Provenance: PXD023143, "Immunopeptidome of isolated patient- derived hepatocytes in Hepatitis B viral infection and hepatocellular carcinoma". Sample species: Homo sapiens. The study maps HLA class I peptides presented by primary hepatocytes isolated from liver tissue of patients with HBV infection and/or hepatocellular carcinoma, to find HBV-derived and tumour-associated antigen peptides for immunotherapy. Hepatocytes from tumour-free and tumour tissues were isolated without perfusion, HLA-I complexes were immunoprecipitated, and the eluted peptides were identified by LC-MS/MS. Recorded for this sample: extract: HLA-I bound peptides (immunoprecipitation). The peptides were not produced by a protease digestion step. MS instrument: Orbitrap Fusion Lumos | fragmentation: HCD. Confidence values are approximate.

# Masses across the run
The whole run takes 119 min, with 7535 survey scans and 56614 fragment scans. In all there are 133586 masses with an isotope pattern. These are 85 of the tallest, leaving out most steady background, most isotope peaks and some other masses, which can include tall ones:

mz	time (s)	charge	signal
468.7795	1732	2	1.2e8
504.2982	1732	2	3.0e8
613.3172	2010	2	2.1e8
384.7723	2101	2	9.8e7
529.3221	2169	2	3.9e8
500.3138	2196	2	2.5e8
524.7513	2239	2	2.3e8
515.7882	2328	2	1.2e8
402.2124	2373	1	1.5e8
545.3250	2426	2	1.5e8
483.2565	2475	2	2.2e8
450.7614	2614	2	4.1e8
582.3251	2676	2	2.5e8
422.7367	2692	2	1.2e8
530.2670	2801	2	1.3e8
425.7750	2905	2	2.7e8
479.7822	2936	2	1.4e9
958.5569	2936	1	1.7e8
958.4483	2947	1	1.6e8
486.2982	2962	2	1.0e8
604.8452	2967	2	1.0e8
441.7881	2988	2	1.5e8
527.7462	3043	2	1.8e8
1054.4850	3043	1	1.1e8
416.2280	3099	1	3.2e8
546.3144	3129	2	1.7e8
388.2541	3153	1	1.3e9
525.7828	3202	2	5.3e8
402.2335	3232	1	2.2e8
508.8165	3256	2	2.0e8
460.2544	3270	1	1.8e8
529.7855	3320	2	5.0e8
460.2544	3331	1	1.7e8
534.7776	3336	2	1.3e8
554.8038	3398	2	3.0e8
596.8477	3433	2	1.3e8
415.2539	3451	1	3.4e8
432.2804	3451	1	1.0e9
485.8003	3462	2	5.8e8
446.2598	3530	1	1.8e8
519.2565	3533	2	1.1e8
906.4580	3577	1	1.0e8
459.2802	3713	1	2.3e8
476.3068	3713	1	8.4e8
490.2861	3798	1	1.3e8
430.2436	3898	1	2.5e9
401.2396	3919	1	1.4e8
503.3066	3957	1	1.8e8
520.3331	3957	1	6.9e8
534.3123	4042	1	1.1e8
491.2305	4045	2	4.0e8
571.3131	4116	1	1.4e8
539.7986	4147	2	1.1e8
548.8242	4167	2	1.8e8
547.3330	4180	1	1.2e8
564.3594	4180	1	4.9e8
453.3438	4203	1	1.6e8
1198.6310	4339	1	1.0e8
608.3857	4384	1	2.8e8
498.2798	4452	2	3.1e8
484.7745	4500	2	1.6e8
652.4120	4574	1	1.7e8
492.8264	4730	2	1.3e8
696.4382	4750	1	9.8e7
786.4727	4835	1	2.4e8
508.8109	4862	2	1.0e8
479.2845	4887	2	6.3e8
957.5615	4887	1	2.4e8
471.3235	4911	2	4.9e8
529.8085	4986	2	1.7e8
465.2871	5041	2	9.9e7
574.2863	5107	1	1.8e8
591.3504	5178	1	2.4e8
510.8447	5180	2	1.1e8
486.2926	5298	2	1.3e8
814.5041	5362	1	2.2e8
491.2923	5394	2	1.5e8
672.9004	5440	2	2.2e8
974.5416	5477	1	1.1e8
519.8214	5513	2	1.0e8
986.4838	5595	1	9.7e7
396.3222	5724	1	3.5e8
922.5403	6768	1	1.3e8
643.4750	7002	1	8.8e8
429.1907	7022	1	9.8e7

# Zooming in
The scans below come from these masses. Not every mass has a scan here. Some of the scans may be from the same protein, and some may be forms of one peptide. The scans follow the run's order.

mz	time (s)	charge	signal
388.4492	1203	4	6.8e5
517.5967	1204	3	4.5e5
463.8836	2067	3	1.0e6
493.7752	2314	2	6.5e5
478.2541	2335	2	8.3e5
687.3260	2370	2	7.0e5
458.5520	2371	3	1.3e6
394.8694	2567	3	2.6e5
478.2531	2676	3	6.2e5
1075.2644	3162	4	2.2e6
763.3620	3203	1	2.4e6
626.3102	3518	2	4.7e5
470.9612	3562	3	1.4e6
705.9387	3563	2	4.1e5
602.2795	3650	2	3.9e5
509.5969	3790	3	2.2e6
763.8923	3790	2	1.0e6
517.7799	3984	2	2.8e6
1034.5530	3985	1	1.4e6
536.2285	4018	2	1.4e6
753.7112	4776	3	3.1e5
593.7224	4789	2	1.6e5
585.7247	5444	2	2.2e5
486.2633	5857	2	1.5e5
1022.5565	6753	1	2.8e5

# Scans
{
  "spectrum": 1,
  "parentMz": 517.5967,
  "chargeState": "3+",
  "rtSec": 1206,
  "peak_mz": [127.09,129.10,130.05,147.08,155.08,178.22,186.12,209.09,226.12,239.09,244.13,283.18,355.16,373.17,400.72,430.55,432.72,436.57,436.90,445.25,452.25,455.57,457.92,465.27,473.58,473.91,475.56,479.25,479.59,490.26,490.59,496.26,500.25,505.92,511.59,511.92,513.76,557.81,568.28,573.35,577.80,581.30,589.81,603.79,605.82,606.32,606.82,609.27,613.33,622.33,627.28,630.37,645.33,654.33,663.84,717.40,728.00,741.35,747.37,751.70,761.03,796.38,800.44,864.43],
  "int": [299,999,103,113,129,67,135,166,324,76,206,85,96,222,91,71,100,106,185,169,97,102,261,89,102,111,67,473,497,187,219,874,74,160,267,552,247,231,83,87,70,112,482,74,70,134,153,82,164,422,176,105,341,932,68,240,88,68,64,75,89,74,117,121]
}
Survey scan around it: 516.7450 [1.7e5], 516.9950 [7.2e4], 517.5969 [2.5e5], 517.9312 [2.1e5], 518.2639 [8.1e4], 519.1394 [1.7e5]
Plausible peptides:
1) DKEWKM[+15.9949]SGKARAQ (99%)
Explained peaks: 130.05 = y1-NH3 | 147.08 = y1 | 226.12 = b2-H2O | 244.13 = b2 | 355.16 = b3-H2O | 373.17 = b3 | 400.72 = y8-CH4SO^2 | 432.72 = y8^2 | 445.25 = y4 | 479.25 = y12^3 | 479.59 = y12^3+i | 496.26 = precursor-CH4SO^3 | 511.59 = precursor-H2O^3 | 511.92 = precursor-NH3^3 | 557.81 = y10-CH4SO^2 | 573.35 = y5 | 581.30 = y10-NH3^2 | 589.81 = y10^2 | 622.33 = y11-CH4SO^2 | 630.37 = y6 | 645.33 = y11-H2O^2 | 654.33 = y11^2 | 717.40 = y7 | 800.44 = y8-CH4SO | 864.43 = y8

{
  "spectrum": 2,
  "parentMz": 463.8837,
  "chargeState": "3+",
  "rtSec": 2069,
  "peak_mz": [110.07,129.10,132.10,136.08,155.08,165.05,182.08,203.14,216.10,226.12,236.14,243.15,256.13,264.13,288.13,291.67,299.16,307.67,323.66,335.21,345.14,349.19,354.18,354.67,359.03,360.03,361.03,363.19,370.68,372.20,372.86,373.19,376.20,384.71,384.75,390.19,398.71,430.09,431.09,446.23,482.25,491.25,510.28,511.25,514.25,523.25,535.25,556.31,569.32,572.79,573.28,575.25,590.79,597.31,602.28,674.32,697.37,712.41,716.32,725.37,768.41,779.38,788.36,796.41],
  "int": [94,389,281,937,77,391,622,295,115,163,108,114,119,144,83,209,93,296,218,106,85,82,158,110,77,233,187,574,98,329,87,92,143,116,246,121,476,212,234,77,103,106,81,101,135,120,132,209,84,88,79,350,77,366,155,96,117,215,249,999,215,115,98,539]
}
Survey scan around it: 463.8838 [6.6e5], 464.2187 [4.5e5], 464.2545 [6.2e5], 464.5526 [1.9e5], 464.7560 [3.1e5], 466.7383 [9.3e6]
Plausible peptides:
1) M[+15.9949]PKSDVNKEYY (99%)
Explained peaks: 136.08 = immonium Y | 182.08 = y1 | 288.13 = b5^2 | 345.14 = y2 | 373.19 = b3 | 511.25 = b5-CH4SO | 514.25 = b9-H2O^2 | 523.25 = b9^2 | 535.25 = internal NKEY | 573.28 = y9^2 | 575.25 = b5 | 602.28 = y4 | 674.32 = b6 | 716.32 = y5 | 788.36 = b7

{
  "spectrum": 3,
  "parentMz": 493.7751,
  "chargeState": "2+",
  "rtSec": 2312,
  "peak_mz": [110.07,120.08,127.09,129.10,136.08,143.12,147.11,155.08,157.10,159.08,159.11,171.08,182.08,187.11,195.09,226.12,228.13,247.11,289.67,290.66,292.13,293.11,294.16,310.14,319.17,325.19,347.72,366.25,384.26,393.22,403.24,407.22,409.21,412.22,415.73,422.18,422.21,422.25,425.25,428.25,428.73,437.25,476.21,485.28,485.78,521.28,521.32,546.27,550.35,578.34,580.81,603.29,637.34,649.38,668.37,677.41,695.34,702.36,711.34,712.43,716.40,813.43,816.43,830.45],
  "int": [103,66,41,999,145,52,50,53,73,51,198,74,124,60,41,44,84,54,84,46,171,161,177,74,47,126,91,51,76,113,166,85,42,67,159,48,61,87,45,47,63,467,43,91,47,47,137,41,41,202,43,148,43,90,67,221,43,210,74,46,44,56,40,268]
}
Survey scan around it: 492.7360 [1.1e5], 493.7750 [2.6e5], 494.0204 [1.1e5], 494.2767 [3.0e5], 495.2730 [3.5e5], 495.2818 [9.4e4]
Plausible peptides:
1) GVKVGHVQY (99%)
Explained peaks: 110.07 = immonium H | 129.10 = a2 | 136.08 = immonium Y | 157.10 = b2 | 182.08 = y1 | 195.09 = internal GH | 228.13 = internal VQ | 289.67 = b6^2 | 292.13 = y2-H2O | 293.11 = y2-NH3 | 294.16 = internal VGH | 310.14 = y2 | 366.25 = b4-H2O | 384.26 = b4 | 393.22 = internal VGHV | 403.24 = b8^2 | 407.22 = y7-NH3^2 | 409.21 = y3 | 415.73 = y7^2 | 422.21 = internal GHVQ | 422.25 = internal KVGH | 546.27 = y4 | 550.35 = a6 | 578.34 = b6 | 603.29 = y5 | 677.41 = b7 | 702.36 = y6 | 813.43 = y7-NH3 | 830.45 = y7

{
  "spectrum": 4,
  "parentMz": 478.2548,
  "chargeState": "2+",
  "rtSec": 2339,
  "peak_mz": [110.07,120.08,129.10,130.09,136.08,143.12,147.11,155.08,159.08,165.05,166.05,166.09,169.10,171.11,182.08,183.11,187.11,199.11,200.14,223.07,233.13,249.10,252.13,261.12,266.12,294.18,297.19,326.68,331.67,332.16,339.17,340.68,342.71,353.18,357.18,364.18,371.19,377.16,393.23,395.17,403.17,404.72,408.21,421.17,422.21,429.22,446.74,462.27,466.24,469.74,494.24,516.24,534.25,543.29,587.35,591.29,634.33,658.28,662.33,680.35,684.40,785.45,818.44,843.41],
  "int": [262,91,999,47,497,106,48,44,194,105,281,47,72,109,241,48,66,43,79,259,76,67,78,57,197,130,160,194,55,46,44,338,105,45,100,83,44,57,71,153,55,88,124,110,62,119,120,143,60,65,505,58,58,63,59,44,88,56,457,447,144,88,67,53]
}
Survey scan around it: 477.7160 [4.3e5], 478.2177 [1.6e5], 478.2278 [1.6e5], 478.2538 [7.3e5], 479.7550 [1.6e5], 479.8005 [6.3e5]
Plausible peptides:
1) HQEVPAKF (99%)
Explained peaks: 110.07 = immonium H | 120.08 = immonium F | 166.09 = y1 | 249.10 = b2-NH3 | 266.12 = b2 | 294.18 = y2 | 297.19 = internal PAK | 339.17 = internal QEV-H2O | 357.18 = internal QEV | 377.16 = b3-H2O | 395.17 = b3 | 462.27 = y4 | 466.24 = a4 | 469.74 = precursor-NH3^2 | 494.24 = b4 | 591.29 = b5 | 634.33 = a6 | 662.33 = b6 | 818.44 = y7

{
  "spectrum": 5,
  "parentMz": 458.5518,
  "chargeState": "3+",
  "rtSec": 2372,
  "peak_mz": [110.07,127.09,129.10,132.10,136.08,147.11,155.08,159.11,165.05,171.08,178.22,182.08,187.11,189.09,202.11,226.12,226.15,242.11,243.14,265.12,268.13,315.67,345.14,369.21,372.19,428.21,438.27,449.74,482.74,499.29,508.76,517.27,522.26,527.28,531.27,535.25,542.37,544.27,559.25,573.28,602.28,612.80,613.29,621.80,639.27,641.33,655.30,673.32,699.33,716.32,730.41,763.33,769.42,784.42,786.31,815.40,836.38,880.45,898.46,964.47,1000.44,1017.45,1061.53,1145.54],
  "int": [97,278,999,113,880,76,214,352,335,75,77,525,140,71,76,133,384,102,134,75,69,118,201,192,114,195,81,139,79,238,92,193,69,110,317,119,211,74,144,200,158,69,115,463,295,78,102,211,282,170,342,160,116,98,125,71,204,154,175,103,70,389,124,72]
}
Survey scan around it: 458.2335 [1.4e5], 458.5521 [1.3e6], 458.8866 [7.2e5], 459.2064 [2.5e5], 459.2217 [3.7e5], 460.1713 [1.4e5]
Compared with scan 2, this peptide measures about 16.00 Da lighter. Recurring here: scan 2's y1, y2, y4, y5 and y9^2. Shifted by that mass: scan 2's b5 to 559.25.
Plausible peptides:
1) MPKSDVNKEYY (99%)
Explained peaks: 136.08 = immonium Y | 182.08 = y1 | 345.14 = y2 | 372.19 = internal NKE | 428.21 = internal PKSD | 527.28 = internal PKSDV | 535.25 = internal NKEY | 559.25 = b5 | 573.28 = y9^2 | 602.28 = y4 | 612.80 = y10-H2O^2 | 613.29 = y10-NH3^2 | 621.80 = y10^2 | 641.33 = internal PKSDVN | 716.32 = y5 | 815.40 = y6 | 1017.45 = y8 | 1145.54 = y9

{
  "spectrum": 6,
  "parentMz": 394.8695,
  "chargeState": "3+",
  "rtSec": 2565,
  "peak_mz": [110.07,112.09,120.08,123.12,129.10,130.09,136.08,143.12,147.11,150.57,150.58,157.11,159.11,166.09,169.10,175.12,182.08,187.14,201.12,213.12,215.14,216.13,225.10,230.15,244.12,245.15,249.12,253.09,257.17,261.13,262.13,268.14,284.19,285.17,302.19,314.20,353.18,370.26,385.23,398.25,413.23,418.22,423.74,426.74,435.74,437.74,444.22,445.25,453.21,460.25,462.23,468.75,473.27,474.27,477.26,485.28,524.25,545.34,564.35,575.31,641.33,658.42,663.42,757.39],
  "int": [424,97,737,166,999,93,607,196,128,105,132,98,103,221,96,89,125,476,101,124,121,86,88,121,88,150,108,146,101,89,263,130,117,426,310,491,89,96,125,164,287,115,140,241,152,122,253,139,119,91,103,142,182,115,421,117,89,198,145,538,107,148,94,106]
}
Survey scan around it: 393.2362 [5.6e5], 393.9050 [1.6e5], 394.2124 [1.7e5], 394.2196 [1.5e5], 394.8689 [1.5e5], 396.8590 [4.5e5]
Plausible peptides:
1) RQQESKIM[+15.9949]F (99%)
Explained peaks: 112.09 = immonium R-NH3 | 120.08 = immonium F | 166.09 = y1 | 249.12 = y2-CH4SO | 257.17 = a2 | 268.14 = b2-NH3 | 285.17 = b2 | 385.23 = a3 | 413.23 = b3 | 426.74 = b7-H2O^2 | 435.74 = b7^2 | 641.33 = y5 | 757.39 = b6

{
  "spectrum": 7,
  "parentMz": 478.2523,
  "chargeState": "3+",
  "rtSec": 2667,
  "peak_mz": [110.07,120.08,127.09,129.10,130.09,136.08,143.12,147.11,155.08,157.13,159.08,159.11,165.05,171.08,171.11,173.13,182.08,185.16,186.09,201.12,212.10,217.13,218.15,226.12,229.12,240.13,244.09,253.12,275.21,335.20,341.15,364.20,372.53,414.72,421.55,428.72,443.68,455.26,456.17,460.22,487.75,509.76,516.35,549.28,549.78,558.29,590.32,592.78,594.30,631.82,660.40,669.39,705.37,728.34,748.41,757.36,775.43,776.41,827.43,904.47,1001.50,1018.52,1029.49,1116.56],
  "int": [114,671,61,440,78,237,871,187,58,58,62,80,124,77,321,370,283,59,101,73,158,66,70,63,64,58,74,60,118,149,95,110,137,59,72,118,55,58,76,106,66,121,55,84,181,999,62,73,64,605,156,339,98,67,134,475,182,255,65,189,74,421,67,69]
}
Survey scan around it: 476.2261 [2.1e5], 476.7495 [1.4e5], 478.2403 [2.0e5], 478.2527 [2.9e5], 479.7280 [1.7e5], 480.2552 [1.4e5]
Plausible peptides:
1) AVFPNEDGSLQKK (99%)
Explained peaks: 120.08 = immonium F | 129.10 = y1-H2O | 130.09 = y1-NH3 | 143.12 = a2 | 147.11 = y1 | 171.11 = b2 | 173.13 = internal SL-CO | 201.12 = internal SL | 212.10 = internal PN | 244.09 = internal NE | 275.21 = y2 | 341.15 = internal PNE | 372.53 = y10^3 | 421.55 = y11^3 | 456.17 = internal PNED | 509.76 = y9^2 | 516.35 = y4 | 549.28 = y10-H2O^2 | 549.78 = y10-NH3^2 | 558.29 = y10^2 | 631.82 = y11^2 | 660.40 = y6 | 775.43 = y7 | 904.47 = y8 | 1001.50 = y9-NH3 | 1018.52 = y9

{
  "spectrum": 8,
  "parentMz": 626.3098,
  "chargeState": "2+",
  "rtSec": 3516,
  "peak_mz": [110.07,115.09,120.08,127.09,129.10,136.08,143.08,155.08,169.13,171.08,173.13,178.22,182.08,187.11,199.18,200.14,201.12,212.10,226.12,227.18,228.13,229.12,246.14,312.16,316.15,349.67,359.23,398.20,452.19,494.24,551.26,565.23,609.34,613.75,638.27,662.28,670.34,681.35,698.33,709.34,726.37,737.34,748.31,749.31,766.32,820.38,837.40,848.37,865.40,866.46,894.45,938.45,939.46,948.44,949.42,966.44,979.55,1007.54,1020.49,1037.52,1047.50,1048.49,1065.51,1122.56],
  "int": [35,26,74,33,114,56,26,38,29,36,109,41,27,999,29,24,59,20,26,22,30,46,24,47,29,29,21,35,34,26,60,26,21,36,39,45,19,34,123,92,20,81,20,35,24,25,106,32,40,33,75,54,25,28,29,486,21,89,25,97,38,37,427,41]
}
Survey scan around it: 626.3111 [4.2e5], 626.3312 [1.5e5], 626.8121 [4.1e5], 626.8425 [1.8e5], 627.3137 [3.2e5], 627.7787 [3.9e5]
Plausible peptides:
1) SLQWGHQEVPA (98%)
Explained peaks: 110.07 = immonium H | 173.13 = a2 | 187.11 = y2 | 201.12 = b2 | 229.12 = internal EV | 312.16 = b3-NH3 | 452.19 = internal GHQE | 494.24 = internal HQEV | 681.35 = a6 | 709.34 = b6 | 820.38 = b7-NH3 | 837.40 = b7 | 938.45 = a8 | 948.44 = b8-H2O | 949.42 = b8-NH3 | 966.44 = b8 | 1037.52 = a9 | 1047.50 = b9-H2O | 1048.49 = b9-NH3 | 1065.51 = b9

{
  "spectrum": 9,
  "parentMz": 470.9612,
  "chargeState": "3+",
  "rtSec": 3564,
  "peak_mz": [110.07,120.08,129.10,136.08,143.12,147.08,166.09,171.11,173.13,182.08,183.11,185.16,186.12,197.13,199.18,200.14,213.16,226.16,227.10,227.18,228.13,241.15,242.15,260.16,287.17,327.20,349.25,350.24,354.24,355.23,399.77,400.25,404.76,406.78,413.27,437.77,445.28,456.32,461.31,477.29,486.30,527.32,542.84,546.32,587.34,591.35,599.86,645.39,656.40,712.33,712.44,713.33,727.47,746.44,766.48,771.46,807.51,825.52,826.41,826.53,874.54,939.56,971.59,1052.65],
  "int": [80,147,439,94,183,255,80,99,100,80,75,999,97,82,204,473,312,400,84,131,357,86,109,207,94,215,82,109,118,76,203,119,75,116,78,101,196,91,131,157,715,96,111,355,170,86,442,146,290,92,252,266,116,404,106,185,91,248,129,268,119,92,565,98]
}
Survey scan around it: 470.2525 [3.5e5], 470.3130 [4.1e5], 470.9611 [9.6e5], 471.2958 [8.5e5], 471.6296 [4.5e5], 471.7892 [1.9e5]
Plausible peptides:
1) VLNLPKTVTGKIQ (99%)
Explained peaks: 147.08 = y1 | 185.16 = a2 | 186.12 = internal GK | 200.14 = internal LN-CO | 213.16 = b2 | 226.16 = internal PK | 228.13 = internal LN | 242.15 = y2-H2O | 260.16 = y2 | 287.17 = internal TGK | 327.20 = b3 | 437.77 = y8^2 | 445.28 = y4 | 477.29 = y9-H2O^2 | 486.30 = y9^2 | 527.32 = internal PKTVT | 542.84 = y10^2 | 546.32 = y5 | 591.35 = y11-NH3^2 | 599.86 = y11^2 | 645.39 = y6 | 656.40 = y12^2 | 746.44 = y7 | 766.48 = b7 | 874.54 = y8 | 971.59 = y9

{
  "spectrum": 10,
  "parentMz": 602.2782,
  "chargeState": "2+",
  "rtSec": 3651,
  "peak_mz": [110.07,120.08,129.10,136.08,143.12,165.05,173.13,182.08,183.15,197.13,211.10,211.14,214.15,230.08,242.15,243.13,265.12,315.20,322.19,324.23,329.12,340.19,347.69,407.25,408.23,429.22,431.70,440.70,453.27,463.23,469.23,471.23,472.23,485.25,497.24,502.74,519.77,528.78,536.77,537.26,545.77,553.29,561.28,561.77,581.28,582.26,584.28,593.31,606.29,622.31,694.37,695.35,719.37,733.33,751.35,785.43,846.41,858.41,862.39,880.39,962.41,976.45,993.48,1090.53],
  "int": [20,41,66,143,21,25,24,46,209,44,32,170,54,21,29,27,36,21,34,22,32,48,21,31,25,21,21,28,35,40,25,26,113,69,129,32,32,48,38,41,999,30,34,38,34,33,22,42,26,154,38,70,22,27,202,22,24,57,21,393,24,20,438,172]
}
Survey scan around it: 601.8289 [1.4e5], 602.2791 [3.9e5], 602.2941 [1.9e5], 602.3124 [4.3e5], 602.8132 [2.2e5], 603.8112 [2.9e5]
Plausible peptides:
1) QLYGHIYM[+15.9949]Y (90%)
Explained peaks: 110.07 = immonium H | 136.08 = immonium Y | 182.08 = y1 | 214.15 = a2 | 242.15 = b2 | 265.12 = y2-CH4SO | 329.12 = y2 | 347.69 = b6-H2O^2 | 429.22 = b7-H2O^2 | 502.74 = b8-H2O^2 | 581.28 = b5-H2O | 582.26 = b5-NH3 | 694.37 = b6-H2O | 695.35 = b6-NH3 | 858.41 = b7-NH3 | 962.41 = y7

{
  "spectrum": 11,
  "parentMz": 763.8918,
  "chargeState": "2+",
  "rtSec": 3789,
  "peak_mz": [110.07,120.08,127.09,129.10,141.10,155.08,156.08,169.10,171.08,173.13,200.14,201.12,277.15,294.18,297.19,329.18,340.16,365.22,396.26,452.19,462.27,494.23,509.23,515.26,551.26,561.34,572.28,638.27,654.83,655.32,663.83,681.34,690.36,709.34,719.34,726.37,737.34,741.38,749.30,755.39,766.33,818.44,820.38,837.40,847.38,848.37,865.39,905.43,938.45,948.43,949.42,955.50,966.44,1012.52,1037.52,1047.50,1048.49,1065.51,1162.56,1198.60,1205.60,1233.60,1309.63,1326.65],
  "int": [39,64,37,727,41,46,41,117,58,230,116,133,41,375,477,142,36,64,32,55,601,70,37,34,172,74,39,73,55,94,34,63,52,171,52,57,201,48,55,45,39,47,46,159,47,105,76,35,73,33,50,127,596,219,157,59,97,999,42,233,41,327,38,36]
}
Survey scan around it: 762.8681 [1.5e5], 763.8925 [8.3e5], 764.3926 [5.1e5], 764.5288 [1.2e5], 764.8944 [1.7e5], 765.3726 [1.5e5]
Relative to scan 8, the neutral mass is about 275.16 Da heavier. Shared peaks include that scan's b2, b6, b7, b8 and b9. Moved by the same mass: that scan's y2 to 462.27 (y4 here).
Plausible peptides:
1) SLQWGHQEVPAKF (99%)
Explained peaks: 110.07 = immonium H | 120.08 = immonium F | 141.10 = internal PA-CO | 169.10 = internal PA | 173.13 = a2 | 200.14 = internal AK | 201.12 = b2 | 277.15 = y2-NH3 | 294.18 = y2 | 297.19 = internal PAK | 329.18 = b3 | 365.22 = y3 | 396.26 = internal VPAK | 452.19 = internal GHQE | 462.27 = y4 | 494.23 = internal HQEV | 509.23 = internal QWGH | 515.26 = b4 | 561.34 = y5 | 572.28 = b5 | 654.83 = y11-H2O^2 | 655.32 = y11-NH3^2 | 663.83 = y11^2 | 681.34 = a6 | 709.34 = b6 | 818.44 = y7 | 820.38 = b7-NH3 | 837.40 = b7 | 938.45 = a8 | 948.43 = b8-H2O | 949.42 = b8-NH3 | 955.50 = y8 | 966.44 = b8 | 1012.52 = y9 | 1037.52 = a9 | 1047.50 = b9-H2O | 1048.49 = b9-NH3 | 1065.51 = b9 | 1162.56 = b10 | 1198.60 = y10 | 1205.60 = a11 | 1233.60 = b11 | 1309.63 = y11-NH3 | 1326.65 = y11

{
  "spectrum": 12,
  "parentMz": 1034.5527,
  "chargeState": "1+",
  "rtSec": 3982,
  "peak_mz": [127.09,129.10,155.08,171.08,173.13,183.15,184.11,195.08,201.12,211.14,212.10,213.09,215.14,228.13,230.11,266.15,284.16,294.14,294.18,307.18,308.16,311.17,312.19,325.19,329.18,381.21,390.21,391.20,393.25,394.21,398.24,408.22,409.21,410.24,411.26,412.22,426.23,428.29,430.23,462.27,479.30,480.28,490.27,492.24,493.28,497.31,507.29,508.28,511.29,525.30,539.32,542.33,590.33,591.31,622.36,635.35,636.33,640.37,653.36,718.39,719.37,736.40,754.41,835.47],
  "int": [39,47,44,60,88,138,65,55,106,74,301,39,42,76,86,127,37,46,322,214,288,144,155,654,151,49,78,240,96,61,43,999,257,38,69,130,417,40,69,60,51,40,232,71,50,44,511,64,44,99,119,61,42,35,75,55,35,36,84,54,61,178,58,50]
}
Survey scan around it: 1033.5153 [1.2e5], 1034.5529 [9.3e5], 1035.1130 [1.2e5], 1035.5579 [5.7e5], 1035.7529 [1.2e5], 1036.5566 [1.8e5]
Plausible peptides:
1) NPITVQTVY (99%)
Explained peaks: 173.13 = internal TV-CO | 183.15 = internal PI-CO | 184.11 = a2 | 201.12 = internal TV | 211.14 = internal PI | 212.10 = b2 | 215.14 = internal IT | 228.13 = internal VQ | 230.11 = internal QT | 294.18 = internal PIT-H2O | 311.17 = internal TVQ-H2O | 312.19 = internal PIT | 325.19 = b3 | 329.18 = internal TVQ | 398.24 = a4 | 408.22 = b4-H2O | 409.21 = b4-NH3 | 411.26 = internal PITV | 426.23 = b4 | 430.23 = internal TVQT | 492.24 = y4-H2O | 497.31 = a5 | 507.29 = b5-H2O | 508.28 = b5-NH3 | 525.30 = b5 | 539.32 = internal PITVQ | 591.31 = y5-H2O | 635.35 = b6-H2O | 636.33 = b6-NH3 | 640.37 = internal PITVQT | 653.36 = b6 | 736.40 = b7-H2O | 754.41 = b7 | 835.47 = b8-H2O

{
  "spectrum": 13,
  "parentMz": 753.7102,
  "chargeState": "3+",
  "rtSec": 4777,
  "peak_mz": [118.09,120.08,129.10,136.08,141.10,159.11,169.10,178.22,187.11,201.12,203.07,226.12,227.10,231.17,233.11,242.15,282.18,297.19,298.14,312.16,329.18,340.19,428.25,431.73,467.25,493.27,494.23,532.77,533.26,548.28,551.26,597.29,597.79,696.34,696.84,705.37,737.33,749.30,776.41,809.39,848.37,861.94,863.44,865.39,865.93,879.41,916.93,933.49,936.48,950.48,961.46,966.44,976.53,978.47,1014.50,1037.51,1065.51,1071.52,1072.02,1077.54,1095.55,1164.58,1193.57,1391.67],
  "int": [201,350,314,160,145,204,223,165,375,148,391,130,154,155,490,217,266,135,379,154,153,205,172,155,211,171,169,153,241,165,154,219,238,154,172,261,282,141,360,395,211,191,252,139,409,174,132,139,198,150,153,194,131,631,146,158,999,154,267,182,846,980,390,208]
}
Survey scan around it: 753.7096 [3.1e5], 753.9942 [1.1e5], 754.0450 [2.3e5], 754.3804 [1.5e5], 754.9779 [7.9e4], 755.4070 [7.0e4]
Plausible peptides:
1) VSLQWGHQEVPAKFNFASDV (90%)
Explained peaks: 118.09 = y1 | 120.08 = immonium F | 159.11 = a2 | 169.10 = b2-H2O | 187.11 = b2 | 233.11 = y2 | 282.18 = b3-H2O | 297.19 = internal PAK | 329.18 = internal SLQ | 428.25 = b4 | 533.26 = b9^2 | 548.28 = y10^2 | 705.37 = internal PAKFNF | 936.48 = b8 | 1037.51 = a9 | 1065.51 = b9 | 1071.52 = b19^2 | 1072.02 = y19-NH3^2 | 1077.54 = y10-H2O | 1095.55 = y10 | 1164.58 = b10

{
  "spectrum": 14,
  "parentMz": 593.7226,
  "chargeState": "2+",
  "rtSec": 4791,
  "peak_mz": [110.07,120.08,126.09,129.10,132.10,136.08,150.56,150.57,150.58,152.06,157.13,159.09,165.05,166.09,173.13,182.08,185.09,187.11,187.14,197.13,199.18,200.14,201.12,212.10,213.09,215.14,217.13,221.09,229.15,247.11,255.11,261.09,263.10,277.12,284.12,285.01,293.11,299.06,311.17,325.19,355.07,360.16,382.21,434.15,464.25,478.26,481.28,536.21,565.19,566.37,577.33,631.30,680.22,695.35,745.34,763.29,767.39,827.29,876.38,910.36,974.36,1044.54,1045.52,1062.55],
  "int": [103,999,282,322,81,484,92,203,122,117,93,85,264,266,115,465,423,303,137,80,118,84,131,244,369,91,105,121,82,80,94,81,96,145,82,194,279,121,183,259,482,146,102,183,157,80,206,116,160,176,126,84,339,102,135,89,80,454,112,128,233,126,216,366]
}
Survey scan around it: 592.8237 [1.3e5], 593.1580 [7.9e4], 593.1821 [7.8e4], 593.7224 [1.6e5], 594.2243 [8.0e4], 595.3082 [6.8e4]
Plausible peptides:
1) DPFFDMHM[+15.9949]M (65%)
2) DPFFDMHMM[+15.9949] (35%)
The fragments leave the site open.
Explained peaks for the leading candidate: 110.07 = immonium H | 120.08 = immonium F | 185.09 = a2 | 213.09 = b2 | 360.16 = b3 | 434.15 = y3 | 536.21 = y8^2 | 565.19 = y4 | 680.22 = y5 | 763.29 = y6-CH4SO | 827.29 = y6 | 910.36 = y7-CH4SO | 974.36 = y7

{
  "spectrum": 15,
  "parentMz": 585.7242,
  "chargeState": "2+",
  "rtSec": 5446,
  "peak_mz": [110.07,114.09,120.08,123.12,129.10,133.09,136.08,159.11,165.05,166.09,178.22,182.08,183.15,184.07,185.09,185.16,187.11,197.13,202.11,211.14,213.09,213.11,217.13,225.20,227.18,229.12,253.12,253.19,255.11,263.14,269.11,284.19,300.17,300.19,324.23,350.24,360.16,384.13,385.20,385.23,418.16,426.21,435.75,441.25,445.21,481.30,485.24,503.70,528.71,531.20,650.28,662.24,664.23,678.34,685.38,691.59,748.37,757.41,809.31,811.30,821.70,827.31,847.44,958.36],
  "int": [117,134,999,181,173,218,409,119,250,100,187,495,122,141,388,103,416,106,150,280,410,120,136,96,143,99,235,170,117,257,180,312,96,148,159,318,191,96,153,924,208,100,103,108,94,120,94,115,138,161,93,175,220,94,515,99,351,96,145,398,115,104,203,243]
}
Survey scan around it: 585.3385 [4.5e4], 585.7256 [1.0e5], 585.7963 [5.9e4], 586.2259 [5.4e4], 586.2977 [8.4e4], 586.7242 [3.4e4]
Plausible peptides:
1) DPFFDMHMM (99%)
Explained peaks: 110.07 = immonium H | 120.08 = immonium F | 185.09 = a2 | 213.09 = b2 | 360.16 = b3 | 384.13 = internal DMH | 418.16 = y3 | 531.20 = internal FDMH | 664.23 = y5 | 811.30 = y6 | 958.36 = y7

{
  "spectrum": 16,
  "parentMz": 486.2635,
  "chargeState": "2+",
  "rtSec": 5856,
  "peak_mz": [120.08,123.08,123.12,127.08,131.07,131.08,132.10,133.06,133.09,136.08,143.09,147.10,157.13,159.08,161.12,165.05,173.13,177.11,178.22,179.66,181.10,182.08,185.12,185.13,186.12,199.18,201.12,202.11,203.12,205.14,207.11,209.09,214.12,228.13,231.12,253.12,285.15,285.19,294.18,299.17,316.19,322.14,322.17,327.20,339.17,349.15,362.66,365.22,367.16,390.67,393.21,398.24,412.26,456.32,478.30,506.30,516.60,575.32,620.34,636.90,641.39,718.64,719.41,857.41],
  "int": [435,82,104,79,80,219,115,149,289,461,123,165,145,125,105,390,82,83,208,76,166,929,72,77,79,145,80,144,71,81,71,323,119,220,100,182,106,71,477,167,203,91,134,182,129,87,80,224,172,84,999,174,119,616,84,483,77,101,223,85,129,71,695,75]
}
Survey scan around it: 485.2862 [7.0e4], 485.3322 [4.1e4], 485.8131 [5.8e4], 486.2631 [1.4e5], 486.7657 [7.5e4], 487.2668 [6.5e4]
Plausible peptides:
1) [-17.0265]-QPLALNVAY (99%)
Explained peaks: 136.08 = immonium Y | 157.13 = internal LA-CO | 181.10 = a2 | 182.08 = y1 | 185.13 = internal LA | 186.12 = internal NV-CO | 209.09 = b2 | 214.12 = internal NV | 228.13 = internal LN | 253.12 = y2 | 285.15 = internal NVA | 294.18 = a3 | 299.17 = internal ALN | 322.17 = b3 | 327.20 = internal LNV | 365.22 = a4 | 393.21 = b4 | 398.24 = internal ALNV | 412.26 = internal LALN | 478.30 = a5 | 506.30 = b5 | 620.34 = b6 | 719.41 = b7

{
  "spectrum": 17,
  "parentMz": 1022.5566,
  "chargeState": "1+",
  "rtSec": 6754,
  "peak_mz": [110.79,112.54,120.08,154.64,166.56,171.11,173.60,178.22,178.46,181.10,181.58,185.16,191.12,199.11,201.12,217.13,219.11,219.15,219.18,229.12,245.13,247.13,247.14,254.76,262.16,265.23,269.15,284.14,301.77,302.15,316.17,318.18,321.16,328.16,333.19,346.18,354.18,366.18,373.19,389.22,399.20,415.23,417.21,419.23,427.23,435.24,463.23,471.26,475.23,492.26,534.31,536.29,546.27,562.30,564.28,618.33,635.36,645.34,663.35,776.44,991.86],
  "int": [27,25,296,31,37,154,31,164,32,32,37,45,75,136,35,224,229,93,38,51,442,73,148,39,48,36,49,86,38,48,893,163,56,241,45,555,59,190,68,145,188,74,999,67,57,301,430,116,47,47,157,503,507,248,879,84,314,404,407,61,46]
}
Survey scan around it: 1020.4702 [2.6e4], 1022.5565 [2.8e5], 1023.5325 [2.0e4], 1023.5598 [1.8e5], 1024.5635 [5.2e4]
Plausible peptides:
1) TPFAFVIDL (99%)
Explained peaks: 120.08 = immonium F | 171.11 = a2 | 191.12 = internal FA-CO | 199.11 = b2 | 217.13 = internal PF-CO | 219.11 = internal FA | 219.15 = internal FV-CO | 229.12 = y2-H2O | 245.13 = internal PF | 247.13 = y2 | 247.14 = internal FV | 316.17 = internal PFA | 318.18 = a3 | 346.18 = b3 | 366.18 = internal FAF | 389.22 = a4 | 399.20 = b4-H2O | 417.21 = b4 | 463.23 = internal PFAF | 536.29 = a5 | 546.27 = b5-H2O | 562.30 = internal PFAFV | 564.28 = b5 | 635.36 = a6 | 645.34 = b6-H2O | 663.35 = b6 | 776.44 = b7

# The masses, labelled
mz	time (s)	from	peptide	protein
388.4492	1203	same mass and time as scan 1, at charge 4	DKEWKM[+15.9949]SGKARAQ	ACSM2A (or a close relative)
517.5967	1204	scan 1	DKEWKM[+15.9949]SGKARAQ	ACSM2A (or a close relative)
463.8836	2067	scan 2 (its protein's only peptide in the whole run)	M[+15.9949]PKSDVNKEYY	RBM22 (rests on one peptide)
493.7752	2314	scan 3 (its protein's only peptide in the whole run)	GVKVGHVQY	NUDT12 (rests on one peptide)
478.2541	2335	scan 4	HQEVPAKF	ACSM2A (or a close relative)
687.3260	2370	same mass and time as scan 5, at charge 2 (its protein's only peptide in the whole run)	MPKSDVNKEYY	RBM22 (rests on one peptide)
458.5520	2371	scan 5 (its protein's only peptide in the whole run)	MPKSDVNKEYY	RBM22 (rests on one peptide)
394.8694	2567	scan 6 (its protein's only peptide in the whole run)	RQQESKIM[+15.9949]F	FAM156A (rests on one peptide)
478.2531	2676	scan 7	AVFPNEDGSLQKK	HEBP1
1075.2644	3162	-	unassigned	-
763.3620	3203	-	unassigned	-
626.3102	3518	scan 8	SLQWGHQEVPA	ACSM2A (or a close relative)
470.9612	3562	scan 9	VLNLPKTVTGKIQ	ACSM2A (or a close relative)
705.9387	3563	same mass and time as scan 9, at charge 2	VLNLPKTVTGKIQ	ACSM2A (or a close relative)
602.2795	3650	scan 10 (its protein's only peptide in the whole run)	QLYGHIYM[+15.9949]Y	UROC1 (rests on one peptide)
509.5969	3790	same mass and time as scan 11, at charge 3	SLQWGHQEVPAKF	ACSM2A (or a close relative)
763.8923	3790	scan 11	SLQWGHQEVPAKF	ACSM2A (or a close relative)
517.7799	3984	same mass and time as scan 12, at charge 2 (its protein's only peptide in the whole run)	NPITVQTVY	LITAF (rests on one peptide)
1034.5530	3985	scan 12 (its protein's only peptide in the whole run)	NPITVQTVY	LITAF (rests on one peptide)
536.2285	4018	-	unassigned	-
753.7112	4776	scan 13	VSLQWGHQEVPAKFNFASDV	ACSM2A (or a close relative)
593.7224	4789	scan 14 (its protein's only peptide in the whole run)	DPFFDMHM[+15.9949]M (site uncertain)	RPE (or a close relative) (rests on one peptide)
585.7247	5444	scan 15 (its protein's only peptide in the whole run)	DPFFDMHMM	RPE (or a close relative) (rests on one peptide)
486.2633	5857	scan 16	[-17.0265]-QPLALNVAY	ILF2
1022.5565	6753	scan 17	TPFAFVIDL	CNOT1

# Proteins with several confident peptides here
- Scans 1, 4, 8, 9, 11 and 13: 6 peptides of Acyl-coenzyme A synthetase ACSM2A, mitochondrial (ACSM2A, Q08AH3). These scans cover residues 31-50, 547-559 and 565-577 of its 577 residues. Each could also come from a close relative.